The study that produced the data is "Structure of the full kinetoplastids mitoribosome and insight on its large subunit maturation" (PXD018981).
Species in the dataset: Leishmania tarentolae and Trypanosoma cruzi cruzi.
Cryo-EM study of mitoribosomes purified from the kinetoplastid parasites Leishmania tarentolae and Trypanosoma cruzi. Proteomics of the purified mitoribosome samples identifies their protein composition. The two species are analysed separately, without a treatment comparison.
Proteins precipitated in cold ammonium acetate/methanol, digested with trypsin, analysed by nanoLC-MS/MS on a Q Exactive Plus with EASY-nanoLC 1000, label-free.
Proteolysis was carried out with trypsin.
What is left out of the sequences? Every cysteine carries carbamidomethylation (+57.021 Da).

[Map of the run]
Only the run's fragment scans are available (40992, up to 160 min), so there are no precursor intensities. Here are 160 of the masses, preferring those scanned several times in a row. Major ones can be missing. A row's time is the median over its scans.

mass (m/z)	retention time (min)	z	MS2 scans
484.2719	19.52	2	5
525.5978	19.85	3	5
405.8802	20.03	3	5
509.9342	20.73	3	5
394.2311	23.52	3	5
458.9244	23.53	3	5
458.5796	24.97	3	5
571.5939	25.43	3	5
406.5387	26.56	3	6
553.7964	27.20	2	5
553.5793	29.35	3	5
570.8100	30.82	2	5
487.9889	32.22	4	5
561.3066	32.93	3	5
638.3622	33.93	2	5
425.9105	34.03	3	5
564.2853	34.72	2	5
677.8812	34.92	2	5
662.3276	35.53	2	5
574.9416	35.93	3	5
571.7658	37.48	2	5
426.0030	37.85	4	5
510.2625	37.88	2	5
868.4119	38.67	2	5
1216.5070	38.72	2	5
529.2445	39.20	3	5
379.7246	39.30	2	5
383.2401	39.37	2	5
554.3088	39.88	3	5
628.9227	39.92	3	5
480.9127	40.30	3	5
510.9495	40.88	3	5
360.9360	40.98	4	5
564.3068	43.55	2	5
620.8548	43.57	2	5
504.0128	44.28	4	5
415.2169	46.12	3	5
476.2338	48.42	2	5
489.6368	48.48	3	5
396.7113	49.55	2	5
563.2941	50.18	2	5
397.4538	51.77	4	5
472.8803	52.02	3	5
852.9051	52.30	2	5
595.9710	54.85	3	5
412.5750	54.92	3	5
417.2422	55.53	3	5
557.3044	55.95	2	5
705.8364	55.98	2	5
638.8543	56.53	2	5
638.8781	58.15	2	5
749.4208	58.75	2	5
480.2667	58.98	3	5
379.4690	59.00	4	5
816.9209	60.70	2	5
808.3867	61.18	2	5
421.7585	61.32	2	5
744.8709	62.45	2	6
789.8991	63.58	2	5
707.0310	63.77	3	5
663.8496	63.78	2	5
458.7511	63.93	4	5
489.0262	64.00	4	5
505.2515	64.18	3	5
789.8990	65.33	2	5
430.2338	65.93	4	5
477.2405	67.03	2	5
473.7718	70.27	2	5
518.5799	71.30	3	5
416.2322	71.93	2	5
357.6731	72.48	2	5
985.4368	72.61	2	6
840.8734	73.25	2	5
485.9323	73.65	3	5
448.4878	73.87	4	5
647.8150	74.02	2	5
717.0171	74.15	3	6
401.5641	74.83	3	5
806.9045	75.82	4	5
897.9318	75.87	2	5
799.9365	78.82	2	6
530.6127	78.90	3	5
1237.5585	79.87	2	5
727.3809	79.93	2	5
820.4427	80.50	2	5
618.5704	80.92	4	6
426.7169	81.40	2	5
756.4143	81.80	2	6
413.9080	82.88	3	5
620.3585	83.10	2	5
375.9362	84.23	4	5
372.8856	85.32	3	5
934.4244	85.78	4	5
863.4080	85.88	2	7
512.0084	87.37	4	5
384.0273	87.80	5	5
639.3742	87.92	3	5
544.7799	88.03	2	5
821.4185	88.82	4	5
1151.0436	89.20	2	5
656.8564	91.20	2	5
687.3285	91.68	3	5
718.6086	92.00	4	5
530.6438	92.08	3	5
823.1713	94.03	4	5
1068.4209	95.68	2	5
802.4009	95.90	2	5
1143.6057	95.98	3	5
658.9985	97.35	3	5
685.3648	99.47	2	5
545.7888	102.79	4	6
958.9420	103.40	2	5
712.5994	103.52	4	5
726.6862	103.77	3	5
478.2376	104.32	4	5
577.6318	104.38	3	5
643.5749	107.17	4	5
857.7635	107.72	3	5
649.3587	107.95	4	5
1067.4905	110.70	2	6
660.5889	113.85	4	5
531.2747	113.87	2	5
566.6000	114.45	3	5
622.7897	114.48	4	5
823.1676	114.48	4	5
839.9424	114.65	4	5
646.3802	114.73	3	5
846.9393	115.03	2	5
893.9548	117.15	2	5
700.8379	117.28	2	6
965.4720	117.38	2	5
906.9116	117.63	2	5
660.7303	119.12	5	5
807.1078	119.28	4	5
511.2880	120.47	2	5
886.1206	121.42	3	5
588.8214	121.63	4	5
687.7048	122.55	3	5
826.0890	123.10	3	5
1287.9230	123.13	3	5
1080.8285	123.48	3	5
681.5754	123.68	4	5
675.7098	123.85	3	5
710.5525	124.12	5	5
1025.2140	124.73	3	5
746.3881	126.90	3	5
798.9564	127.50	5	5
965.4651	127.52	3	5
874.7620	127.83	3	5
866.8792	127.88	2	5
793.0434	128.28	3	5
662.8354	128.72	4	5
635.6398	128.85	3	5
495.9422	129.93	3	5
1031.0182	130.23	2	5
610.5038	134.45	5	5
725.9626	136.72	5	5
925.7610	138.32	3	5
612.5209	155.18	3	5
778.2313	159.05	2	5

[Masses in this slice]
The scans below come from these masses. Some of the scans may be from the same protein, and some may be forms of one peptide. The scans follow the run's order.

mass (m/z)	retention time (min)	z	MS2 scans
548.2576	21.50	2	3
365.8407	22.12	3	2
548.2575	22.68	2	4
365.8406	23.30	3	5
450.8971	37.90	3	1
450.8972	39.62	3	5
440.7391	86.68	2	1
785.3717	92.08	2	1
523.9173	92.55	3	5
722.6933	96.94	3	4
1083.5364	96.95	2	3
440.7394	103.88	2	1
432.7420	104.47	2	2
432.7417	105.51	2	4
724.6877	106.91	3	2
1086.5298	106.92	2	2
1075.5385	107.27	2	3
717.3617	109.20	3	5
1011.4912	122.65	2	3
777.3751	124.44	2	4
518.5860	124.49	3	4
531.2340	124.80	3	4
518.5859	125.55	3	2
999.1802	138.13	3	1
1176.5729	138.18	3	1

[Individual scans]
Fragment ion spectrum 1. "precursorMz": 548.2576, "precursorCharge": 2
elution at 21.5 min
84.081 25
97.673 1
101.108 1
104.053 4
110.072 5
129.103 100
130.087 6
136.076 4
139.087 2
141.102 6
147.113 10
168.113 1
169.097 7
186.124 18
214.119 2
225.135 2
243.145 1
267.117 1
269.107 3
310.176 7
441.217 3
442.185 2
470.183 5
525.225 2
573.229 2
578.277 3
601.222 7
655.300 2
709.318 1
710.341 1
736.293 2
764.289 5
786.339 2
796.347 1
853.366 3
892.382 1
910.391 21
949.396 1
Annotated peaks: 147.113 [y(1) +K] | 310.176 [y(2) +Y] | 441.217 [y(3) +M] | 578.277 [y(4) +H] | 709.318 [y(5) +M] | 796.347 [y(6) +S] | 853.366 [y(7) +G] | 910.391 [y(8) +G] | 186.124 [b(2) +GK] | 243.145 [b(3) +G] | 655.300 [b(7)] | 786.339 [b(8) +M] | 949.396 [b(9) +Y] | 129.103 [y(1)-H2O] | 130.087 [y(1)-NH3] | 892.382 [y(8)-H2O] | 168.113 [b(2)-H2O] | 169.097 [b(2)-NH3] | 225.135 [b(3)-H2O] | 84.081 [immonium K-NH3] | 101.108 [immonium K] | 104.053 [immonium M] | 110.072 [immonium H] | 136.076 [immonium Y]
Candidate: GKGGSMHMYK
Confidence: 99%

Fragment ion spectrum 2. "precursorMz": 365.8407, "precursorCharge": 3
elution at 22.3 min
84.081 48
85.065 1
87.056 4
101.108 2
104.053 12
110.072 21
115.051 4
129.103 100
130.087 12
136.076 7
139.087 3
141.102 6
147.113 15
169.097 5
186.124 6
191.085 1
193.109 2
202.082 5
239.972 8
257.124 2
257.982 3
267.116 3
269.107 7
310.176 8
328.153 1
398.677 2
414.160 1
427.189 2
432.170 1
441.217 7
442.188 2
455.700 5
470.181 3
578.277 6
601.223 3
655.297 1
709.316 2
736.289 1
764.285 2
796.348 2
Same neutral mass as scan 1, in a different charge state. The peaks in common include scan 1's b(2), b(7), y(1), y(2), y(3), y(4), y(5) and y(6).
Annotated peaks: 147.113 [y(1) +K] | 310.176 [y(2) +Y] | 441.217 [y(3) +M] | 578.277 [y(4) +H] | 709.316 [y(5) +M] | 796.348 [y(6) +S] | 398.677 [y(6)^2+] | 427.189 [y(7)^2+ +G] | 455.700 [y(8)^2+ +G] | 186.124 [b(2) +GK] | 655.297 [b(7)] | 328.153 [b(7)^2+] | 129.103 [y(1)-H2O] | 130.087 [y(1)-NH3] | 169.097 [b(2)-NH3] | 202.082 [int GGS] | 432.170 [int HMY] | 84.081 [immonium K-NH3] | 101.108 [immonium K] | 104.053 [immonium M] | 110.072 [immonium H] | 136.076 [immonium Y]
Candidate: GKGGSMHMYK
Confidence: 99%

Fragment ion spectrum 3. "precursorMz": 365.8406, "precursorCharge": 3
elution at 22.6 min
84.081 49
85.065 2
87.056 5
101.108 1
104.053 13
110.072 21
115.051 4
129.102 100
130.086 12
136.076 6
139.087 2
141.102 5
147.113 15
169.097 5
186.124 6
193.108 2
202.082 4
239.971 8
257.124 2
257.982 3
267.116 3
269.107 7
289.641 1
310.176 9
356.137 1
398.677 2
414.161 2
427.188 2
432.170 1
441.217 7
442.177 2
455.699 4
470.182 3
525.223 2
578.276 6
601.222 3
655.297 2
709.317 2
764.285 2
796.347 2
The same precursor as scan 2 and at about the same time. Shared peaks include that scan's y(2), y(3), y(4), y(5), y(6), y(6)^2+, y(7)^2+ and y(8)^2+.
Annotated peaks: 147.113 [y(1) +K] | 310.176 [y(2) +Y] | 441.217 [y(3) +M] | 578.276 [y(4) +H] | 289.641 [y(4)^2+] | 709.317 [y(5) +M] | 796.347 [y(6) +S] | 398.677 [y(6)^2+] | 427.188 [y(7)^2+ +G] | 455.699 [y(8)^2+ +G] | 186.124 [b(2) +GK] | 655.297 [b(7)] | 129.102 [y(1)-H2O] | 130.086 [y(1)-NH3] | 169.097 [b(2)-NH3] | 202.082 [int GGS] | 356.137 [int SMH] | 432.170 [int HMY] | 84.081 [immonium K-NH3] | 101.108 [immonium K] | 104.053 [immonium M] | 110.072 [immonium H] | 136.076 [immonium Y]
Candidate: GKGGSMHMYK
Confidence: 99%

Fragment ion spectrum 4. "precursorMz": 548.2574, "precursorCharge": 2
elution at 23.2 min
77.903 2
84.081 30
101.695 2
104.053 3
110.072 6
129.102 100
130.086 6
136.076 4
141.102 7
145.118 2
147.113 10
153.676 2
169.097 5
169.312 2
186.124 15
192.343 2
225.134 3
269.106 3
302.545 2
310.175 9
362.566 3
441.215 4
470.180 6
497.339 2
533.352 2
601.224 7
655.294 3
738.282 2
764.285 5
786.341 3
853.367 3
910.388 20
The same neutral mass as scan 2, in a different charge state. Shared peaks include scan 2's b(2), b(7), y(1), y(2) and y(3).
Annotated peaks: 147.113 [y(1) +K] | 310.175 [y(2) +Y] | 441.215 [y(3) +M] | 853.367 [y(7)] | 910.388 [y(8) +G] | 186.124 [b(2) +GK] | 655.294 [b(7)] | 786.341 [b(8) +M] | 129.102 [y(1)-H2O] | 130.086 [y(1)-NH3] | 169.097 [b(2)-NH3] | 225.134 [b(3)-H2O] | 84.081 [immonium K-NH3] | 104.053 [immonium M] | 110.072 [immonium H] | 136.076 [immonium Y]
Candidate: GKGGSMHMYK
Confidence: 99%

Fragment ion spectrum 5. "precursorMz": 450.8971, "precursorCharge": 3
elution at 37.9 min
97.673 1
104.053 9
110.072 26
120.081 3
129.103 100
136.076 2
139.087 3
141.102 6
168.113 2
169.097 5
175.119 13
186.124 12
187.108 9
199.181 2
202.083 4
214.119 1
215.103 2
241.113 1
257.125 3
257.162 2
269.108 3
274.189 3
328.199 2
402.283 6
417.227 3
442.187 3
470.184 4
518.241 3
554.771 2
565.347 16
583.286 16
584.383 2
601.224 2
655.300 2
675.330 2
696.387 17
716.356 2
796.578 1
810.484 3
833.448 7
Against scan 1, this peptide measures about 255.17 Da heavier. Shared peaks include scan 1's b(2) and b(7). Shifted by that mass: scan 1's y(1) to 402.283 (y(3) here), y(2) to 565.347 (y(4) here), y(3) to 696.387 (y(5) here), y(4) to 833.448 (y(6) here).
Annotated peaks: 175.119 [y(1) +R] | 274.189 [y(2) +V] | 402.283 [y(3) +K] | 565.347 [y(4) +Y] | 696.387 [y(5) +M] | 833.448 [y(6) +H] | 417.227 [y(6)^2+] | 554.771 [y(9)^2+ +GSM] | 583.286 [y(10)^2+ +G] | 186.124 [b(2) +GK] | 518.241 [b(6)] | 655.300 [b(7) +H] | 257.162 [y(2)-NH3] | 168.113 [b(2)-H2O] | 169.097 [b(2)-NH3] | 202.083 [int GGS] | 241.113 [int MH-CO] | 269.108 [int MH] | 104.053 [immonium M] | 110.072 [immonium H] | 136.076 [immonium Y]
Candidate: GKGGSMHMYKVR
Confidence: 99%

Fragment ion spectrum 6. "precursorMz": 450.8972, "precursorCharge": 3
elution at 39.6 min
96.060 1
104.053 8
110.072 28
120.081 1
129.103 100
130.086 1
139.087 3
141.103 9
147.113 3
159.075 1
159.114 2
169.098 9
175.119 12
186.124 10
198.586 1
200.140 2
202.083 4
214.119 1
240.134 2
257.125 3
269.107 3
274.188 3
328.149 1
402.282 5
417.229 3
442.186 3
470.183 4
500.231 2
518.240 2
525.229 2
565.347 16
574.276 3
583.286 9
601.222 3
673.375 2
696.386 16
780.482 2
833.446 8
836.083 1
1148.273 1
Same precursor as scan 5, but 2 min later. Shared peaks include scan 5's y(1), y(2), y(3), y(4), y(5), y(6), y(6)^2+ and y(10)^2+.
Annotated peaks: 175.119 [y(1) +R] | 274.188 [y(2) +V] | 402.282 [y(3) +K] | 565.347 [y(4) +Y] | 696.386 [y(5) +M] | 833.446 [y(6) +H] | 417.229 [y(6)^2+] | 583.286 [y(10)^2+] | 186.124 [b(2) +GK] | 518.240 [b(6)] | 574.276 [y(10)-H2O^2+] | 169.098 [b(2)-NH3] | 500.231 [b(6)-H2O] | 202.083 [int GGS] | 269.107 [int MH] | 104.053 [immonium M] | 110.072 [immonium H]
Candidate: GKGGSMHMYKVR
Confidence: 99%

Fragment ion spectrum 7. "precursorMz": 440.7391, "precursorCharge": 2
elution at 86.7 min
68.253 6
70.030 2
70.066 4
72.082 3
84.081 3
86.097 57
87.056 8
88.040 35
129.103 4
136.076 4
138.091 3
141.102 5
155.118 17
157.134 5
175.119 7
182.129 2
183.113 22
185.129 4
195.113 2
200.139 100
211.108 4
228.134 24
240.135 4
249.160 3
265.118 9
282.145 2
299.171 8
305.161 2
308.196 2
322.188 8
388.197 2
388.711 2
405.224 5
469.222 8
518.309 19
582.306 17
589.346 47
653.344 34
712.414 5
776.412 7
Annotated peaks: 175.119 [y(1) +R] | 322.188 [y(2) +F] | 469.222 [y(3) +M[Oxidation]] | 582.306 [y(4) +L] | 653.344 [y(5) +A] | 228.134 [b(2) +NL] | 299.171 [b(3) +A] | 305.161 [y(2)-NH3] | 405.224 [y(3)-CH4SO] | 518.309 [y(4)-CH4SO] | 589.346 [y(5)-CH4SO] | 211.108 [b(2)-NH3] | 282.145 [b(3)-NH3] | 87.056 [a(1)] | 200.139 [a(2)] | 157.134 [int LA-CO] | 185.129 [int LA] | 86.097 [immonium L/I]
Candidate: NLALM[Oxidation]FR
Confidence: 99%

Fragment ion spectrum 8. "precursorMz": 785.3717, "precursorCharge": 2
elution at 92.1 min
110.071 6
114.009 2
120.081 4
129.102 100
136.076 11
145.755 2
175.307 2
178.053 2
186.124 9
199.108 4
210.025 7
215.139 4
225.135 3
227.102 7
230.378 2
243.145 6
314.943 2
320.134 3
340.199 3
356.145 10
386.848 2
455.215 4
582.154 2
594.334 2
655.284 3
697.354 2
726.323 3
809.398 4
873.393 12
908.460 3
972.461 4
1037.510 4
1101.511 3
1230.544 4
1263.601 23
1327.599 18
Annotated peaks: 655.284 [y(5)] | 726.323 [y(6) +A] | 873.393 [y(7) +F] | 972.461 [y(8) +V] | 1101.511 [y(9) +E] | 1230.544 [y(10) +E] | 1327.599 [y(11) +P] | 243.145 [b(3) +GGK] | 340.199 [b(4) +P] | 697.354 [b(7) +EEV] | 809.398 [y(7)-CH4SO] | 908.460 [y(8)-CH4SO] | 1037.510 [y(9)-CH4SO] | 1263.601 [y(11)-CH4SO] | 225.135 [b(3)-H2O] | 356.145 [int PEE] | 455.215 [int PEEV] | 120.081 [immonium F]
Candidate: GGKPEEVFAEM[Oxidation]FGR
Confidence: 99%

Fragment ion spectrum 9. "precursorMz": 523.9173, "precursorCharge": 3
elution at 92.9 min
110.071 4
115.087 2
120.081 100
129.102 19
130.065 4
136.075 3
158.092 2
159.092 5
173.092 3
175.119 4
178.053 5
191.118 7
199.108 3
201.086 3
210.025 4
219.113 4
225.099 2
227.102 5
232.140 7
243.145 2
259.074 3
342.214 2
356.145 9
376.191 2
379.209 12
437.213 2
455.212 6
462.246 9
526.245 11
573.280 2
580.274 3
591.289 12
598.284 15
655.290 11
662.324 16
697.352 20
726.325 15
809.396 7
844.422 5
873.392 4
The same neutral mass as scan 8, at another charge. Shared peaks include that scan's b(3), b(7), y(5), y(6) and y(7).
Annotated peaks: 175.119 [y(1) +R] | 232.140 [y(2) +G] | 379.209 [y(3) +F] | 526.245 [y(4) +M[Oxidation]] | 655.290 [y(5) +E] | 726.325 [y(6) +A] | 873.392 [y(7) +F] | 243.145 [b(3) +GGK] | 598.284 [b(6) +PEE] | 697.352 [b(7) +V] | 844.422 [b(8) +F] | 158.092 [y(1)-NH3] | 462.246 [y(4)-CH4SO] | 591.289 [y(5)-CH4SO] | 662.324 [y(6)-CH4SO] | 809.396 [y(7)-CH4SO] | 580.274 [b(6)-H2O] | 173.092 [int AE-CO] | 191.118 [int FA-CO] | 199.108 [int PE-CO] | 201.086 [int AE] | 219.113 [int FA] | 227.102 [int PE] | 356.145 [int PEE] | 455.212 [int PEEV] | 120.081 [immonium F]
Candidate: GGKPEEVFAEM[Oxidation]FGR
Confidence: 99%

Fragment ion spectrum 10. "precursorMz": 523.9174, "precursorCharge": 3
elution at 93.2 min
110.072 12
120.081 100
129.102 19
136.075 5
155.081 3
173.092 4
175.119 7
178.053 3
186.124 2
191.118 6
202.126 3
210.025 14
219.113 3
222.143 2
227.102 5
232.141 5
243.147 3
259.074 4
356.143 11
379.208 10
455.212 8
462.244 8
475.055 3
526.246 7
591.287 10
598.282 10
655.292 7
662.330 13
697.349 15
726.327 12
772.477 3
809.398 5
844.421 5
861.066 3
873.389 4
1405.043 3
Same precursor as scan 9 and at about the same time. Recurring here: that scan's b(8), y(1), y(2), y(3), y(4), y(5), y(6) and y(7).
Annotated peaks: 175.119 [y(1) +R] | 232.141 [y(2) +G] | 379.208 [y(3) +F] | 526.246 [y(4) +M[Oxidation]] | 655.292 [y(5) +E] | 726.327 [y(6) +A] | 873.389 [y(7) +F] | 243.147 [b(3) +GGK] | 598.282 [b(6) +PEE] | 697.349 [b(7) +V] | 844.421 [b(8) +F] | 462.244 [y(4)-CH4SO] | 591.287 [y(5)-CH4SO] | 662.330 [y(6)-CH4SO] | 809.398 [y(7)-CH4SO] | 186.124 [int GK] | 191.118 [int FA-CO] | 219.113 [int FA] | 227.102 [int PE] | 356.143 [int PEE] | 455.212 [int PEEV] | 120.081 [immonium F]
Candidate: GGKPEEVFAEM[Oxidation]FGR
Confidence: 99%

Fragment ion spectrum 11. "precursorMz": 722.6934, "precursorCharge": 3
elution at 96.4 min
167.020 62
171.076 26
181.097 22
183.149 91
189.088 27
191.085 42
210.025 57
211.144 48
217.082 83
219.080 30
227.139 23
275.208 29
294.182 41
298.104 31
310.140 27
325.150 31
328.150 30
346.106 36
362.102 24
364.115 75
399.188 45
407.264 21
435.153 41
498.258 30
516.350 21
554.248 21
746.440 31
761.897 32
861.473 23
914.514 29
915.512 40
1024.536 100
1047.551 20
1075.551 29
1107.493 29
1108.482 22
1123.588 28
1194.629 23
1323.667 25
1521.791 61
Annotated peaks: 275.208 [y(2) +KK] | 516.350 [y(4) +QL] | 746.440 [y(6) +TE] | 861.473 [y(7) +D] | 1024.536 [y(8) +Y] | 1123.588 [y(9) +V] | 1194.629 [y(10) +A] | 1323.667 [y(11) +E] | 1521.791 [y(13) +PT] | 217.082 [b(2) +TD] | 364.115 [b(3) +M[Oxidation]] | 435.153 [b(4) +A] | 346.106 [b(3)-H2O] | 189.088 [a(2)] | 183.149 [int PL-CO] | 191.085 [int M[Oxidation]A-CO] | 211.144 [int PL] | 219.080 [int M[Oxidation]A] | 310.140 [int PTE-H2O] | 328.150 [int PTE] | 399.188 [int PTEA] | 498.258 [int PTEAV]
Candidate: TDM[Oxidation]APLPTEAVYDTEQLKK
Confidence: 99%

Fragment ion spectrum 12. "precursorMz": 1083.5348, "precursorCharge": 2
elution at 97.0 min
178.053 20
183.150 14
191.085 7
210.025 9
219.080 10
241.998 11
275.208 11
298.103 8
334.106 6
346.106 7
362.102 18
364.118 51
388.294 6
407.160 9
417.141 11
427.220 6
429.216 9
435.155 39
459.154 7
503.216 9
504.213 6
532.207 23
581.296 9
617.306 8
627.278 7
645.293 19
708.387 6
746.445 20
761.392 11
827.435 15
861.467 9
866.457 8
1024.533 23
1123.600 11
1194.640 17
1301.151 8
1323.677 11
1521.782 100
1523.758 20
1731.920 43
The same neutral mass as scan 11, at another charge. Recurring here: scan 11's y(2), y(6), y(7), y(8), y(9), y(10), y(11) and y(13).
Annotated peaks: 275.208 [y(2) +KK] | 388.294 [y(3) +L] | 746.445 [y(6) +TEQ] | 861.467 [y(7) +D] | 1024.533 [y(8) +Y] | 1123.600 [y(9) +V] | 1194.640 [y(10) +A] | 1323.677 [y(11) +E] | 1521.782 [y(13) +PT] | 761.392 [y(13)^2+] | 1731.920 [y(15) +PL] | 866.457 [y(15)^2+] | 364.118 [b(3) +TDM[Oxidation]] | 435.155 [b(4) +A] | 532.207 [b(5) +P] | 645.293 [b(6) +L] | 346.106 [b(3)-H2O] | 417.141 [b(4)-H2O] | 581.296 [b(6)-CH4SO] | 627.278 [b(6)-H2O] | 407.160 [a(4)] | 504.213 [a(5)] | 191.085 [int M[Oxidation]A-CO] | 219.080 [int M[Oxidation]A] | 334.106 [int DM[Oxidation]A] | 429.216 [int M[Oxidation]APL]
Candidate: TDM[Oxidation]APLPTEAVYDTEQLKK
Confidence: 99%

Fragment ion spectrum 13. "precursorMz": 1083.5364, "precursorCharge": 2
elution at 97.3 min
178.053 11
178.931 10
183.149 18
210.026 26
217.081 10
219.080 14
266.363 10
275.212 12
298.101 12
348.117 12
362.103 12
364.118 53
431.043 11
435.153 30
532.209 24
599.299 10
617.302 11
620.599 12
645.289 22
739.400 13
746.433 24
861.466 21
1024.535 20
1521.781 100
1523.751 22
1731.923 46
Same neutral mass as scan 11, in a different charge state. Shared peaks include that scan's b(2), b(3), b(4), y(2), y(6), y(7), y(8) and y(13).
Annotated peaks: 275.212 [y(2) +KK] | 746.433 [y(6)] | 861.466 [y(7) +D] | 1024.535 [y(8) +Y] | 1521.781 [y(13)] | 1731.923 [y(15) +PL] | 217.081 [b(2) +TD] | 364.118 [b(3) +M[Oxidation]] | 435.153 [b(4) +A] | 532.209 [b(5) +P] | 645.289 [b(6) +L] | 219.080 [int M[Oxidation]A]
Candidate: TDM[Oxidation]APLPTEAVYDTEQLKK
Confidence: 99%

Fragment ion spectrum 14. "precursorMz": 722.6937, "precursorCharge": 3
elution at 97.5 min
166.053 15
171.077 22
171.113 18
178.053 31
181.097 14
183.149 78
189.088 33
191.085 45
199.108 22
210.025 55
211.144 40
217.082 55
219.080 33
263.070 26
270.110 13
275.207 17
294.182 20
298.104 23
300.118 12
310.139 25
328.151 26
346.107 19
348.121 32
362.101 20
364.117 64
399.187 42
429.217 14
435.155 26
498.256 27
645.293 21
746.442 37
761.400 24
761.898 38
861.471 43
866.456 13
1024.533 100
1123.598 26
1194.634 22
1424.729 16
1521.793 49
The same precursor as scan 11. Recurring here: that scan's b(4), y(2), y(6), y(7), y(8), y(9), y(10) and y(13).
Annotated peaks: 275.207 [y(2) +KK] | 746.442 [y(6)] | 861.471 [y(7) +D] | 1024.533 [y(8) +Y] | 1123.598 [y(9) +V] | 1194.634 [y(10) +A] | 1424.729 [y(12) +TE] | 1521.793 [y(13) +P] | 761.400 [y(13)^2+] | 866.456 [y(15)^2+ +PL] | 217.082 [b(2) +TD] | 364.117 [b(3) +M[Oxidation]] | 435.155 [b(4) +A] | 645.293 [b(6) +PL] | 300.118 [b(3)-CH4SO] | 346.107 [b(3)-H2O] | 189.088 [a(2)] | 171.113 [int AV] | 181.097 [int PT-H2O] | 183.149 [int PL-CO] | 191.085 [int M[Oxidation]A-CO] | 199.108 [int PT] | 211.144 [int PL] | 219.080 [int M[Oxidation]A] | 263.070 [int DM[Oxidation]] | 310.139 [int PTE-H2O] | 328.151 [int PTE] | 399.187 [int PTEA] | 429.217 [int M[Oxidation]APL] | 498.256 [int PTEAV] | 761.898 [y(13)^2+ 13C]
Candidate: TDM[Oxidation]APLPTEAVYDTEQLKK
Confidence: 99%

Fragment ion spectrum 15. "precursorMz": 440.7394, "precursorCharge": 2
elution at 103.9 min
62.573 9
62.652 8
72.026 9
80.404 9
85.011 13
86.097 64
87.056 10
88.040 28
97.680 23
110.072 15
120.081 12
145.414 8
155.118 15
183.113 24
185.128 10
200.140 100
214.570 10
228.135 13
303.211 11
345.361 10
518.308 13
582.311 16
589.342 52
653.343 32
The same precursor as scan 7, but 17 min later. The peaks in common include that scan's b(2), y(4) and y(5).
Annotated peaks: 582.311 [y(4)] | 653.343 [y(5) +A] | 228.135 [b(2) +NL] | 518.308 [y(4)-CH4SO] | 589.342 [y(5)-CH4SO] | 87.056 [a(1)] | 200.140 [a(2)] | 185.128 [int LA] | 86.097 [immonium L/I] | 120.081 [immonium F]
Candidate: NLALM[Oxidation]FR
Confidence: 85%
Other contenders: something else (confidence 15%)

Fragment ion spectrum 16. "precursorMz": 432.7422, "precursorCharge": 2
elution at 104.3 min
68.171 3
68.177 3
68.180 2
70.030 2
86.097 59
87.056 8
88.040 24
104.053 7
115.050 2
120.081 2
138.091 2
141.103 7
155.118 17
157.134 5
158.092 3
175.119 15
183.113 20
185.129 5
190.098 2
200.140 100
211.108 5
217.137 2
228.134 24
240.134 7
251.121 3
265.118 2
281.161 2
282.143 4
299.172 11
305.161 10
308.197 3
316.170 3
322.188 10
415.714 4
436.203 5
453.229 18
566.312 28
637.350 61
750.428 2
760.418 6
Compared with scan 7, this peptide measures about 15.99 Da lighter. Recurring here: that scan's b(2), b(3), y(1) and y(2). Shifted by that mass: that scan's y(3) to 453.229, y(4) to 566.312, y(5) to 637.350.
Annotated peaks: 175.119 [y(1) +R] | 322.188 [y(2) +F] | 453.229 [y(3) +M] | 566.312 [y(4) +L] | 637.350 [y(5) +A] | 750.428 [y(6) +L] | 228.134 [b(2) +NL] | 299.172 [b(3) +A] | 158.092 [y(1)-NH3] | 305.161 [y(2)-NH3] | 436.203 [y(3)-NH3] | 211.108 [b(2)-NH3] | 281.161 [b(3)-H2O] | 282.143 [b(3)-NH3] | 87.056 [a(1)] | 200.140 [a(2)] | 157.134 [int LA-CO] | 185.129 [int LA] | 316.170 [int ALM] | 86.097 [immonium L/I] | 104.053 [immonium M] | 120.081 [immonium F]
Candidate: NLALMFR
Confidence: 99%

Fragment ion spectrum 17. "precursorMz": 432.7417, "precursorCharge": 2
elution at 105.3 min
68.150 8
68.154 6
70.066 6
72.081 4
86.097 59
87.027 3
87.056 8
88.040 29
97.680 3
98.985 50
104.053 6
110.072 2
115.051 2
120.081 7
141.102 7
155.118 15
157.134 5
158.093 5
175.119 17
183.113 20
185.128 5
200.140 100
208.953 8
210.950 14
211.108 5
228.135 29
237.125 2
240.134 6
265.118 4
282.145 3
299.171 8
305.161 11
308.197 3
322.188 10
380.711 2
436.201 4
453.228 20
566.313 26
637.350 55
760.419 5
Same precursor as scan 16. Recurring here: that scan's b(2), b(3), y(1), y(2), y(3), y(4) and y(5).
Annotated peaks: 175.119 [y(1) +R] | 322.188 [y(2) +F] | 453.228 [y(3) +M] | 566.313 [y(4) +L] | 637.350 [y(5) +A] | 228.135 [b(2) +NL] | 299.171 [b(3) +A] | 158.093 [y(1)-NH3] | 305.161 [y(2)-NH3] | 436.201 [y(3)-NH3] | 211.108 [b(2)-NH3] | 282.145 [b(3)-NH3] | 87.056 [a(1)] | 200.140 [a(2)] | 157.134 [int LA-CO] | 185.128 [int LA] | 86.097 [immonium L/I] | 104.053 [immonium M] | 120.081 [immonium F]
Candidate: NLALMFR
Confidence: 99%

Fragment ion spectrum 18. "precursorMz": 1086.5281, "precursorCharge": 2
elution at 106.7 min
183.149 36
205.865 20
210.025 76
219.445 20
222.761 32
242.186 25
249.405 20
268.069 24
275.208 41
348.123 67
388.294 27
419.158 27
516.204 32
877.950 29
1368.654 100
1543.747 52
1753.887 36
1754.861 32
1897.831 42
Annotated peaks: 275.208 [y(2) +KK] | 388.294 [y(3) +L] | 1543.747 [y(13)] | 1753.887 [y(15) +PL] | 348.123 [b(3) +TDM] | 419.158 [b(4) +A] | 516.204 [b(5) +P] | 1897.831 [b(17)] | 242.186 [int LK]
Candidate: TDMAPLPTEAVYDTEQLKK with a sodium ion in place of a proton (+21.982 Da) (unlocalised)
Confidence: 40%
Other contenders: something else (confidence 60%)

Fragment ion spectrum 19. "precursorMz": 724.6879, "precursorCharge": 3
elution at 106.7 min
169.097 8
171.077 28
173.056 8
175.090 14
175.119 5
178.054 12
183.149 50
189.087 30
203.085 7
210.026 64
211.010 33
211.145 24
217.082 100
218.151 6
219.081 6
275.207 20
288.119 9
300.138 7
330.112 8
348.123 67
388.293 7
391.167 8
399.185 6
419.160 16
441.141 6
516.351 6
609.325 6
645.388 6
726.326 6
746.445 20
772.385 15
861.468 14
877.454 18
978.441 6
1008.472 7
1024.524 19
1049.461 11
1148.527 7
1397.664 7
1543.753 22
Relative to scan 14, the neutral mass is about 5.98 Da heavier. The peaks in common include that scan's b(2), y(2), y(6), y(7) and y(8).
Annotated peaks: 275.207 [y(2) +KK] | 388.293 [y(3) +L] | 516.351 [y(4) +Q] | 645.388 [y(5) +E] | 746.445 [y(6) +T] | 861.468 [y(7) +D] | 1024.524 [y(8) +Y] | 1543.753 [y(13)] | 772.385 [y(13)^2+] | 877.454 [y(15)^2+ +PL] | 217.082 [b(2) +TD] | 348.123 [b(3) +M] | 419.160 [b(4) +A] | 1049.461 [b(10)] | 1148.527 [b(11) +V] | 330.112 [b(3)-H2O] | 189.087 [a(2)] | 391.167 [a(4)] | 169.097 [int AP] | 175.090 [int MA-CO] | 183.149 [int PL-CO] | 203.085 [int MA] | 211.145 [int PL] | 300.138 [int MAP]
Candidate: TDMAPLPTEAVYDTEQLKK, carrying a sodium ion in place of a proton (+21.982 Da) at an undetermined site
Confidence: 90%

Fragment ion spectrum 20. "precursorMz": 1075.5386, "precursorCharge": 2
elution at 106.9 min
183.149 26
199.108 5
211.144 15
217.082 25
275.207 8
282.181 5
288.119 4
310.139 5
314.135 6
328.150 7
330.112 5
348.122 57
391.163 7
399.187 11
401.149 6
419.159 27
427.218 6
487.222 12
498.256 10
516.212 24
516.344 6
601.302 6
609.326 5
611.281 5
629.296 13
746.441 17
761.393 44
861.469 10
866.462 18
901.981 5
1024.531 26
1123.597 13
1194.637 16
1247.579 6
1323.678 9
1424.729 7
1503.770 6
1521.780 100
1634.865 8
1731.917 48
Relative to scan 12, this peptide measures about 15.99 Da lighter. The peaks in common include that scan's y(8), y(9), y(10), y(11), y(13), y(13)^2+, y(15) and y(15)^2+. Shifted by that mass: scan 12's b(3) to 348.122, b(4) to 419.159, b(5) to 516.212, b(6) to 629.296.
Annotated peaks: 275.207 [y(2) +KK] | 746.441 [y(6)] | 861.469 [y(7) +D] | 1024.531 [y(8) +Y] | 1123.597 [y(9) +V] | 1194.637 [y(10) +A] | 1323.678 [y(11) +E] | 1424.729 [y(12) +T] | 1521.780 [y(13) +P] | 761.393 [y(13)^2+] | 1634.865 [y(14) +L] | 1731.917 [y(15) +P] | 866.462 [y(15)^2+] | 901.981 [y(16)^2+ +A] | 217.082 [b(2) +TD] | 348.122 [b(3) +M] | 419.159 [b(4) +A] | 516.212 [b(5) +P] | 629.296 [b(6) +L] | 1503.770 [y(13)-H2O] | 330.112 [b(3)-H2O] | 401.149 [b(4)-H2O] | 611.281 [b(6)-H2O] | 391.163 [a(4)] | 601.302 [a(6)] | 183.149 [int PL-CO] | 199.108 [int PT] | 211.144 [int PL] | 282.181 [int APL] | 310.139 [int PTE-H2O] | 328.150 [int PTE] | 399.187 [int PTEA] | 498.256 [int PTEAV] | 609.326 [int PLPTEA]
Candidate: TDMAPLPTEAVYDTEQLKK
Confidence: 99%

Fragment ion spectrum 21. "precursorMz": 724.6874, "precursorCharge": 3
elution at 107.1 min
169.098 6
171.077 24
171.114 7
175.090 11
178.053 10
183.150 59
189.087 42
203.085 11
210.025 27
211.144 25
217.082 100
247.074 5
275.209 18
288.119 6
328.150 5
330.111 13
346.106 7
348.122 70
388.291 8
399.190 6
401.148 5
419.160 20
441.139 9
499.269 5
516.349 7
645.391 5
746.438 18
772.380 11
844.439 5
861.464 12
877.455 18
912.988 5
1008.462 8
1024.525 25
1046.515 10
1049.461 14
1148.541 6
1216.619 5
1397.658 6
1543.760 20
Same precursor as scan 19 and at about the same time. Recurring here: scan 19's y(4), y(5), y(6), y(7), y(8), y(13), y(13)^2+ and y(15)^2+.
Annotated peaks: 275.209 [y(2) +KK] | 388.291 [y(3) +L] | 516.349 [y(4) +Q] | 645.391 [y(5) +E] | 746.438 [y(6) +T] | 861.464 [y(7) +D] | 1024.525 [y(8) +Y] | 1543.760 [y(13)] | 772.380 [y(13)^2+] | 877.455 [y(15)^2+ +PL] | 912.988 [y(16)^2+ +A] | 217.082 [b(2) +TD] | 348.122 [b(3) +M] | 419.160 [b(4) +A] | 1049.461 [b(10)] | 1148.541 [b(11) +V] | 844.439 [y(7)-NH3] | 330.111 [b(3)-H2O] | 401.148 [b(4)-H2O] | 189.087 [a(2)] | 169.098 [int AP] | 171.114 [int AV] | 175.090 [int MA-CO] | 183.150 [int PL-CO] | 203.085 [int MA] | 211.144 [int PL] | 247.074 [int DM]
Candidate: TDMAPLPTEAVYDTEQLKK + a sodium ion in place of a proton (+21.982 Da) (site open)
Confidence: 90%

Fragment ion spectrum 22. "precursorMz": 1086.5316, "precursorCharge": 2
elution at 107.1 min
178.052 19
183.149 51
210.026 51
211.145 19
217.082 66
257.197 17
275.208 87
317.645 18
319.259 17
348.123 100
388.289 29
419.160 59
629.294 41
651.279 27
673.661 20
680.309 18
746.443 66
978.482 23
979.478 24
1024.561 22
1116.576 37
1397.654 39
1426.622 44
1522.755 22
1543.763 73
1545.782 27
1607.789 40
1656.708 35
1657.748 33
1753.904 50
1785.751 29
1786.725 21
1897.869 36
Annotated peaks: 275.208 [y(2) +KK] | 388.289 [y(3) +L] | 746.443 [y(6) +TEQ] | 1543.763 [y(13)] | 1753.904 [y(15) +PL] | 978.482 [y(17)^2+ +MA] | 217.082 [b(2) +TD] | 348.123 [b(3) +M] | 419.160 [b(4) +A] | 629.294 [b(6) +PL] | 1426.622 [b(13)] | 1656.708 [b(15) +TE] | 1897.869 [b(17) +QL] | 257.197 [y(2)-H2O] | 183.149 [int PL-CO] | 211.145 [int PL]
Candidate: TDMAPLPTEAVYDTEQLKK with a sodium ion in place of a proton (+21.982 Da); the site is not settled
Confidence: 40%
Other contenders: something else (confidence 60%)

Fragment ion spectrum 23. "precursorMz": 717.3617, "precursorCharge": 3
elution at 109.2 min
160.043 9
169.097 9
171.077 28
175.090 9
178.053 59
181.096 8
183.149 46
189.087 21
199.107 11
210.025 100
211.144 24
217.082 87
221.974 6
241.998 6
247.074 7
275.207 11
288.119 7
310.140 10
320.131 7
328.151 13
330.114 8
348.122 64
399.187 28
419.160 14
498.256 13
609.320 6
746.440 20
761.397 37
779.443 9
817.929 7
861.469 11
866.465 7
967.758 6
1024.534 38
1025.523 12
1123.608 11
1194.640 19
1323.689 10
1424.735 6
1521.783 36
Same neutral mass as scan 20, at another charge, but 2 min later. Shared peaks include that scan's y(8), y(9), y(10), y(11), y(12), y(13), y(13)^2+ and y(15)^2+.
Annotated peaks: 275.207 [y(2) +KK] | 746.440 [y(6)] | 861.469 [y(7) +D] | 1024.534 [y(8) +Y] | 1123.608 [y(9) +V] | 1194.640 [y(10) +A] | 1323.689 [y(11) +E] | 1424.735 [y(12) +T] | 1521.783 [y(13) +P] | 761.397 [y(13)^2+] | 817.929 [y(14)^2+ +L] | 866.465 [y(15)^2+ +P] | 217.082 [b(2) +TD] | 348.122 [b(3) +M] | 419.160 [b(4) +A] | 330.114 [b(3)-H2O] | 189.087 [a(2)] | 320.131 [a(3)] | 169.097 [int AP] | 181.096 [int PT-H2O] | 183.149 [int PL-CO] | 199.107 [int PT] | 211.144 [int PL] | 247.074 [int DM] | 310.140 [int PTE-H2O] | 328.151 [int PTE] | 399.187 [int PTEA] | 498.256 [int PTEAV]
Candidate: TDMAPLPTEAVYDTEQLKK
Confidence: 99%

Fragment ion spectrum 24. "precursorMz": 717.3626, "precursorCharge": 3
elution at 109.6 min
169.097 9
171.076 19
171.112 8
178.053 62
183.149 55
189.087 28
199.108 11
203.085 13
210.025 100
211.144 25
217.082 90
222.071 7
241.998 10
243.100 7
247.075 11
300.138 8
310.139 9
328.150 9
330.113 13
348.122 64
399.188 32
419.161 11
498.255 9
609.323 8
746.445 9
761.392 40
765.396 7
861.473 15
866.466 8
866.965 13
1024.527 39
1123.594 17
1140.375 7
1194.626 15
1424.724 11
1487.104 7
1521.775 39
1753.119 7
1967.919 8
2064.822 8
The same precursor as scan 23 and at about the same time. Shared peaks include scan 23's y(7), y(8), y(9), y(10), y(12), y(13), y(13)^2+ and y(15)^2+.
Annotated peaks: 746.445 [y(6)] | 861.473 [y(7) +D] | 1024.527 [y(8) +Y] | 1123.594 [y(9) +V] | 1194.626 [y(10) +A] | 1424.724 [y(12) +TE] | 1521.775 [y(13) +P] | 761.392 [y(13)^2+] | 866.466 [y(15)^2+ +PL] | 217.082 [b(2) +TD] | 348.122 [b(3) +M] | 419.161 [b(4) +A] | 330.113 [b(3)-H2O] | 189.087 [a(2)] | 169.097 [int AP] | 171.112 [int AV] | 183.149 [int PL-CO] | 199.108 [int PT] | 203.085 [int MA] | 211.144 [int PL] | 247.075 [int DM] | 300.138 [int MAP] | 310.139 [int PTE-H2O] | 328.150 [int PTE] | 399.188 [int PTEA] | 498.255 [int PTEAV] | 609.323 [int PLPTEA] | 866.965 [y(15)^2+ 13C]
Candidate: TDMAPLPTEAVYDTEQLKK
Confidence: 99%

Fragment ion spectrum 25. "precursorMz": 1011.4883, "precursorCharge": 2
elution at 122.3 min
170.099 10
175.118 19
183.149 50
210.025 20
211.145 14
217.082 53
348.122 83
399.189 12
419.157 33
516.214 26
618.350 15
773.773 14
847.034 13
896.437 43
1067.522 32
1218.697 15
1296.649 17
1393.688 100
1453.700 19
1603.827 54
Relative to scan 20, the neutral mass is about 128.10 Da lighter. Recurring here: that scan's b(2), b(3), b(4) and b(5). Shifted by that mass: that scan's y(6) to 618.350 (y(5) here), y(8) to 896.437 (y(7) here), y(13) to 1393.688 (y(12) here), y(15) to 1603.827 (y(14) here).
Annotated peaks: 618.350 [y(5)] | 896.437 [y(7) +YD] | 1393.688 [y(12)] | 1603.827 [y(14) +PL] | 217.082 [b(2) +TD] | 348.122 [b(3) +M] | 419.157 [b(4) +A] | 516.214 [b(5) +P] | 183.149 [int PL-CO] | 211.145 [int PL] | 399.189 [int PTEA]
Candidate: TDMAPLPTEAVYDTEQLK
Confidence: 90%

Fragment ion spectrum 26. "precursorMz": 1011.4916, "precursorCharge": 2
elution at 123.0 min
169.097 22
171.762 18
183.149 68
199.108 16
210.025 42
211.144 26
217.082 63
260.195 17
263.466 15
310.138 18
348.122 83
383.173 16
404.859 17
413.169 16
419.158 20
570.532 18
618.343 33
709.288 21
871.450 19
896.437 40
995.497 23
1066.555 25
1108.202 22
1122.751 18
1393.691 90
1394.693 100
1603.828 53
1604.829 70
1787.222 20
Same precursor as scan 25. Recurring here: scan 25's b(2), b(3), b(4), y(5), y(7), y(12) and y(14).
Annotated peaks: 260.195 [y(2) +LK] | 618.343 [y(5) +TEQ] | 896.437 [y(7) +YD] | 995.497 [y(8) +V] | 1066.555 [y(9) +A] | 1393.691 [y(12) +PTE] | 1603.828 [y(14) +PL] | 217.082 [b(2) +TD] | 348.122 [b(3) +M] | 419.158 [b(4) +A] | 169.097 [int AP] | 183.149 [int PL-CO] | 199.108 [int PT] | 211.144 [int PL] | 1394.693 [y(12) 13C] | 1604.829 [y(14) 13C]
Candidate: TDMAPLPTEAVYDTEQLK
Confidence: 99%

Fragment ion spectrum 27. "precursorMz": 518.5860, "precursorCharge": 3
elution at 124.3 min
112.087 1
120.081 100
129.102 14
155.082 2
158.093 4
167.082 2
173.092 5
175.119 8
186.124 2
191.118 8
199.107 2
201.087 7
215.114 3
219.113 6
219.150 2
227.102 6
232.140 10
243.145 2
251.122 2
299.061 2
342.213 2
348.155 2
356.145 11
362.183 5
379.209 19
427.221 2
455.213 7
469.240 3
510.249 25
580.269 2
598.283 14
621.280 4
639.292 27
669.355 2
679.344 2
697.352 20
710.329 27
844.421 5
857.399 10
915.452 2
Compared with scan 8, the neutral mass is about 15.99 Da lighter. The peaks in common include that scan's b(3) and b(7). Shifted by that mass: that scan's y(5) to 639.292, y(6) to 710.329, y(7) to 857.399.
Annotated peaks: 175.119 [y(1) +R] | 232.140 [y(2) +G] | 379.209 [y(3) +F] | 510.249 [y(4) +M] | 639.292 [y(5) +E] | 710.329 [y(6) +A] | 857.399 [y(7) +F] | 243.145 [b(3) +GGK] | 469.240 [b(5) +PE] | 598.283 [b(6) +E] | 697.352 [b(7) +V] | 844.421 [b(8) +F] | 915.452 [b(9) +A] | 158.093 [y(1)-NH3] | 215.114 [y(2)-NH3] | 362.183 [y(3)-NH3] | 621.280 [y(5)-H2O] | 580.269 [b(6)-H2O] | 679.344 [b(7)-H2O] | 669.355 [a(7)] | 173.092 [int AE-CO] | 186.124 [int GK] | 191.118 [int FA-CO] | 199.107 [int PE-CO] | 201.087 [int AE] | 219.113 [int FA] | 227.102 [int PE] | 348.155 [int FAE] | 356.145 [int PEE] | 455.213 [int PEEV] | 112.087 [immonium R-NH3] | 120.081 [immonium F]
Candidate: GGKPEEVFAEMFGR
Confidence: 99%

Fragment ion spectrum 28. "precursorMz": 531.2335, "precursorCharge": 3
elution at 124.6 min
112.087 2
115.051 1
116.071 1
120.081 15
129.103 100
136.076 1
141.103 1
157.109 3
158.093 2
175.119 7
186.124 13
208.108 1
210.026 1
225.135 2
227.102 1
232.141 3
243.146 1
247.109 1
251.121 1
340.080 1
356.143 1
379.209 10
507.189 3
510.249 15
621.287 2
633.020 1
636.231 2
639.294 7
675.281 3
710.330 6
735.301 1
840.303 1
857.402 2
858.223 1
Relative to scan 27, this peptide measures about 37.94 Da heavier. Recurring here: that scan's b(3), y(1), y(2), y(3), y(4), y(5), y(6) and y(7). Moved by the same mass: scan 27's b(5) to 507.189, b(6) to 636.231, b(7) to 735.301.
Annotated peaks: 175.119 [y(1) +R] | 232.141 [y(2) +G] | 379.209 [y(3) +F] | 510.249 [y(4) +M] | 639.294 [y(5) +E] | 710.330 [y(6) +A] | 857.402 [y(7) +F] | 675.281 [y(11)^2+] | 115.051 [b(2) +GG] | 243.146 [b(3) +K] | 507.189 [b(5) +PE[Cation:Ca]] | 636.231 [b(6) +E] | 735.301 [b(7) +V] | 157.109 [y(1)-H2O] | 158.093 [y(1)-NH3] | 621.287 [y(5)-H2O] | 225.135 [b(3)-H2O] | 112.087 [immonium R-NH3] | 120.081 [immonium F]
Candidate: GGKPEEVFAEMFGR with a calcium ion in place of two protons (+37.947 Da); the site is not settled
Confidence: 90%

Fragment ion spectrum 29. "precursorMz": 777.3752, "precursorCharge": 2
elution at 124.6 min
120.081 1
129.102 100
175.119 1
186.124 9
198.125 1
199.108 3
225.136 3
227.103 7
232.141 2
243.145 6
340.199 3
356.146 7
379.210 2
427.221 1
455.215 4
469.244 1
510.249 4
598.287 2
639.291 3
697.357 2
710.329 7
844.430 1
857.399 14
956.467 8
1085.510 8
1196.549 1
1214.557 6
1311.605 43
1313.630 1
The same neutral mass as scan 27, at another charge and at about the same time. Shared peaks include that scan's b(8), y(1), y(2), y(3), y(4), y(5), y(6) and y(7).
Annotated peaks: 175.119 [y(1) +R] | 232.141 [y(2) +G] | 379.210 [y(3) +F] | 510.249 [y(4) +M] | 639.291 [y(5) +E] | 710.329 [y(6) +A] | 857.399 [y(7) +F] | 956.467 [y(8) +V] | 1085.510 [y(9) +E] | 1214.557 [y(10) +E] | 1311.605 [y(11) +P] | 243.145 [b(3) +GGK] | 340.199 [b(4) +P] | 469.244 [b(5) +E] | 598.287 [b(6) +E] | 697.357 [b(7) +V] | 844.430 [b(8) +F] | 1196.549 [y(10)-H2O] | 225.136 [b(3)-H2O] | 186.124 [int GK] | 199.108 [int PE-CO] | 227.103 [int PE] | 356.146 [int PEE] | 455.215 [int PEEV] | 120.081 [immonium F]
Candidate: GGKPEEVFAEMFGR
Confidence: 99%

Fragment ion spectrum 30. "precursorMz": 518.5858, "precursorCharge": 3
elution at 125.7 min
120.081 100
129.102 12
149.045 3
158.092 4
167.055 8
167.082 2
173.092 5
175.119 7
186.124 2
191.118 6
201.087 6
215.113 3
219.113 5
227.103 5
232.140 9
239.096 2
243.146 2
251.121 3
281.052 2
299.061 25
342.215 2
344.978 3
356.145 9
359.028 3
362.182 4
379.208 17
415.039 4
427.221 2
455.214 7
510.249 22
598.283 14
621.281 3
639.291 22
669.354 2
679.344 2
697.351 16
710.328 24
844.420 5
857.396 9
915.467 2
Same neutral mass as scan 29, in a different charge state. Recurring here: that scan's b(8), y(1), y(2), y(3), y(4), y(5), y(6) and y(7).
Annotated peaks: 175.119 [y(1) +R] | 232.140 [y(2) +G] | 379.208 [y(3) +F] | 510.249 [y(4) +M] | 639.291 [y(5) +E] | 710.328 [y(6) +A] | 857.396 [y(7) +F] | 243.146 [b(3) +GGK] | 598.283 [b(6) +PEE] | 697.351 [b(7) +V] | 844.420 [b(8) +F] | 158.092 [y(1)-NH3] | 215.113 [y(2)-NH3] | 362.182 [y(3)-NH3] | 621.281 [y(5)-H2O] | 679.344 [b(7)-H2O] | 669.354 [a(7)] | 173.092 [int AE-CO] | 186.124 [int GK] | 191.118 [int FA-CO] | 201.087 [int AE] | 219.113 [int FA] | 227.103 [int PE] | 356.145 [int PEE] | 455.214 [int PEEV] | 120.081 [immonium F]
Candidate: GGKPEEVFAEMFGR
Confidence: 99%

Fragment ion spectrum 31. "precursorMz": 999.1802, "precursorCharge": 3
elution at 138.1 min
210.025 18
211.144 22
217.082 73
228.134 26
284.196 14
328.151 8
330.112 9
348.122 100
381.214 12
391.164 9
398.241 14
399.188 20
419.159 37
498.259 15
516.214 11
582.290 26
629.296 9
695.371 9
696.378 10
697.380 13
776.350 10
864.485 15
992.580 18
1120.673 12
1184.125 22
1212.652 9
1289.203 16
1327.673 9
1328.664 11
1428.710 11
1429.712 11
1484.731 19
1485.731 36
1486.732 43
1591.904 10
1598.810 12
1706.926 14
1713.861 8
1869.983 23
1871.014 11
Compared with scan 24, this peptide measures about 845.45 Da heavier. Recurring here: that scan's b(2), b(3) and b(4). Moved by the same mass, divided by the ion's charge: scan 24's y(6) to 1591.904 (y(13) here), y(7) to 1706.926 (y(14) here), y(8) to 1869.983 (y(15) here), y(13)^2+ to 1184.125 (y(20)^2+ here), y(15)^2+ to 1289.203 (y(22)^2+ here).
Annotated peaks: 864.485 [y(7)] | 992.580 [y(8) +K] | 1120.673 [y(9) +K] | 1591.904 [y(13)] | 1706.926 [y(14) +D] | 1869.983 [y(15) +Y] | 1184.125 [y(20)^2+] | 1289.203 [y(22)^2+ +PL] | 217.082 [b(2) +TD] | 348.122 [b(3) +M] | 419.159 [b(4) +A] | 516.214 [b(5) +P] | 629.296 [b(6) +L] | 330.112 [b(3)-H2O] | 1328.664 [b(24)-H2O^2+] | 391.164 [a(4)] | 211.144 [int PL] | 228.134 [int NL] | 328.151 [int PTE] | 399.188 [int PTEA] | 498.259 [int PTEAV]
Candidate: TDMAPLPTEAVYDTEQLKKNLALMFR
Confidence: 90%

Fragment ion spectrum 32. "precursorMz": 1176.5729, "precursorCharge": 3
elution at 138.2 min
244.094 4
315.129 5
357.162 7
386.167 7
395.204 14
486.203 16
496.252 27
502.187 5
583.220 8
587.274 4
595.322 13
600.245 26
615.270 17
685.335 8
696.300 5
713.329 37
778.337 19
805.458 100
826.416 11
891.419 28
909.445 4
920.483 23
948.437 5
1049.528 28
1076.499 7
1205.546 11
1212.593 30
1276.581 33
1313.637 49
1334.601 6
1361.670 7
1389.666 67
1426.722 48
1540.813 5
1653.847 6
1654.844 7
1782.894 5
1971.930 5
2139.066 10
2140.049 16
Annotated peaks: 395.204 [y(3) +GYR] | 496.252 [y(4) +T] | 595.322 [y(5) +V] | 805.458 [y(7) +PI] | 920.483 [y(8) +D] | 1049.528 [y(9) +E] | 1212.593 [y(10) +Y] | 1313.637 [y(11) +T] | 1426.722 [y(12) +L] | 1653.847 [y(14) +NI] | 1782.894 [y(15) +E] | 502.187 [b(4)] | 615.270 [b(5) +L] | 778.337 [b(6) +Y] | 891.419 [b(7) +I] | 948.437 [b(8) +G] | 1076.499 [b(9) +Q] | 1205.546 [b(10) +E] | 1276.581 [b(11) +A] | 1389.666 [b(12) +I] | 587.274 [a(5)] | 1361.670 [a(12)] | 244.094 [int EN] | 315.129 [int GQE] | 357.162 [int PAGM] | 386.167 [int GQEA] | 486.203 [int PAGME] | 600.245 [int PAGMEN] | 1654.844 [y(14) 13C]
Candidate: GFCHLYIGQEAIPAGMENILTYEDPIVTGYR
Confidence: 99%

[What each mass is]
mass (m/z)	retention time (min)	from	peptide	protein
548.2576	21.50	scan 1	GKGGSMHMYK	pyruvate dehydrogenase (acetyl-transferring) (A0A640KF87)
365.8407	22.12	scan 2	GKGGSMHMYK	pyruvate dehydrogenase (acetyl-transferring) (A0A640KF87)
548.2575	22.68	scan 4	GKGGSMHMYK	pyruvate dehydrogenase (acetyl-transferring) (A0A640KF87)
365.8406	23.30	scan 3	GKGGSMHMYK	pyruvate dehydrogenase (acetyl-transferring) (A0A640KF87)
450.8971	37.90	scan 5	GKGGSMHMYKVR	pyruvate dehydrogenase (acetyl-transferring) (A0A640KF87)
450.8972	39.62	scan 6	GKGGSMHMYKVR	pyruvate dehydrogenase (acetyl-transferring) (A0A640KF87)
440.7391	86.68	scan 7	NLALM[Oxidation]FR	pyruvate dehydrogenase (acetyl-transferring) (A0A640KF87)
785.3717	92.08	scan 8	GGKPEEVFAEM[Oxidation]FGR	pyruvate dehydrogenase (acetyl-transferring) (A0A640KF87)
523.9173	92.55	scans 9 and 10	GGKPEEVFAEM[Oxidation]FGR	pyruvate dehydrogenase (acetyl-transferring) (A0A640KF87)
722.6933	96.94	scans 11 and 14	TDM[Oxidation]APLPTEAVYDTEQLKK	pyruvate dehydrogenase (acetyl-transferring) (A0A640KF87)
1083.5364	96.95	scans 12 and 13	TDM[Oxidation]APLPTEAVYDTEQLKK	pyruvate dehydrogenase (acetyl-transferring) (A0A640KF87)
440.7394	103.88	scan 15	NLALM[Oxidation]FR	pyruvate dehydrogenase (acetyl-transferring) (A0A640KF87)
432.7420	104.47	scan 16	NLALMFR	pyruvate dehydrogenase (acetyl-transferring) (A0A640KF87)
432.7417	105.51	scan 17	NLALMFR	pyruvate dehydrogenase (acetyl-transferring) (A0A640KF87)
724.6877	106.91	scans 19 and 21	TDMAPLPTEAVYDTEQLKK with a sodium ion in place of a proton (+21.982 Da); the site is not settled	pyruvate dehydrogenase (acetyl-transferring) (A0A640KF87)
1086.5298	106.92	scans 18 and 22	TDMAPLPTEAVYDTEQLKK + a sodium ion in place of a proton (+21.982 Da) (site open) (only a guess)	pyruvate dehydrogenase (acetyl-transferring) (A0A640KF87), if the peptide is right
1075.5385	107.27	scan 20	TDMAPLPTEAVYDTEQLKK	pyruvate dehydrogenase (acetyl-transferring) (A0A640KF87)
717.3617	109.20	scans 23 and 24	TDMAPLPTEAVYDTEQLKK	pyruvate dehydrogenase (acetyl-transferring) (A0A640KF87)
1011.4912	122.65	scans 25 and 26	TDMAPLPTEAVYDTEQLK	pyruvate dehydrogenase (acetyl-transferring) (A0A640KF87)
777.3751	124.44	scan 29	GGKPEEVFAEMFGR	pyruvate dehydrogenase (acetyl-transferring) (A0A640KF87)
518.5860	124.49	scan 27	GGKPEEVFAEMFGR	pyruvate dehydrogenase (acetyl-transferring) (A0A640KF87)
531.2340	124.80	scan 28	GGKPEEVFAEMFGR and a calcium ion in place of two protons (+37.947 Da), position not fixed by the fragments	pyruvate dehydrogenase (acetyl-transferring) (A0A640KF87)
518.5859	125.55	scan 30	GGKPEEVFAEMFGR	pyruvate dehydrogenase (acetyl-transferring) (A0A640KF87)
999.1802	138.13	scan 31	TDMAPLPTEAVYDTEQLKKNLALMFR	pyruvate dehydrogenase (acetyl-transferring) (A0A640KF87)
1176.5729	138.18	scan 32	GFCHLYIGQEAIPAGMENILTYEDPIVTGYR	pyruvate dehydrogenase (acetyl-transferring) (A0A640KF87)

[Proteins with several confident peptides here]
- Scans 1, 2, 3, 4, 5, 6, 7, 8, 9, 10, 11, 12, 13, 14, 15, 16, 17, 19, 20, 21, 23, 24, 25, 26, 27, 28, 29, 30, 31 and 32: 8 peptides of pyruvate dehydrogenase (acetyl-transferring) (LtaPh_1813400, A0A640KF87). These scans cover residues 31-56, 75-105, 114-127 and 134-145 of its 378 residues. Scans 18 and 22 may belong here too.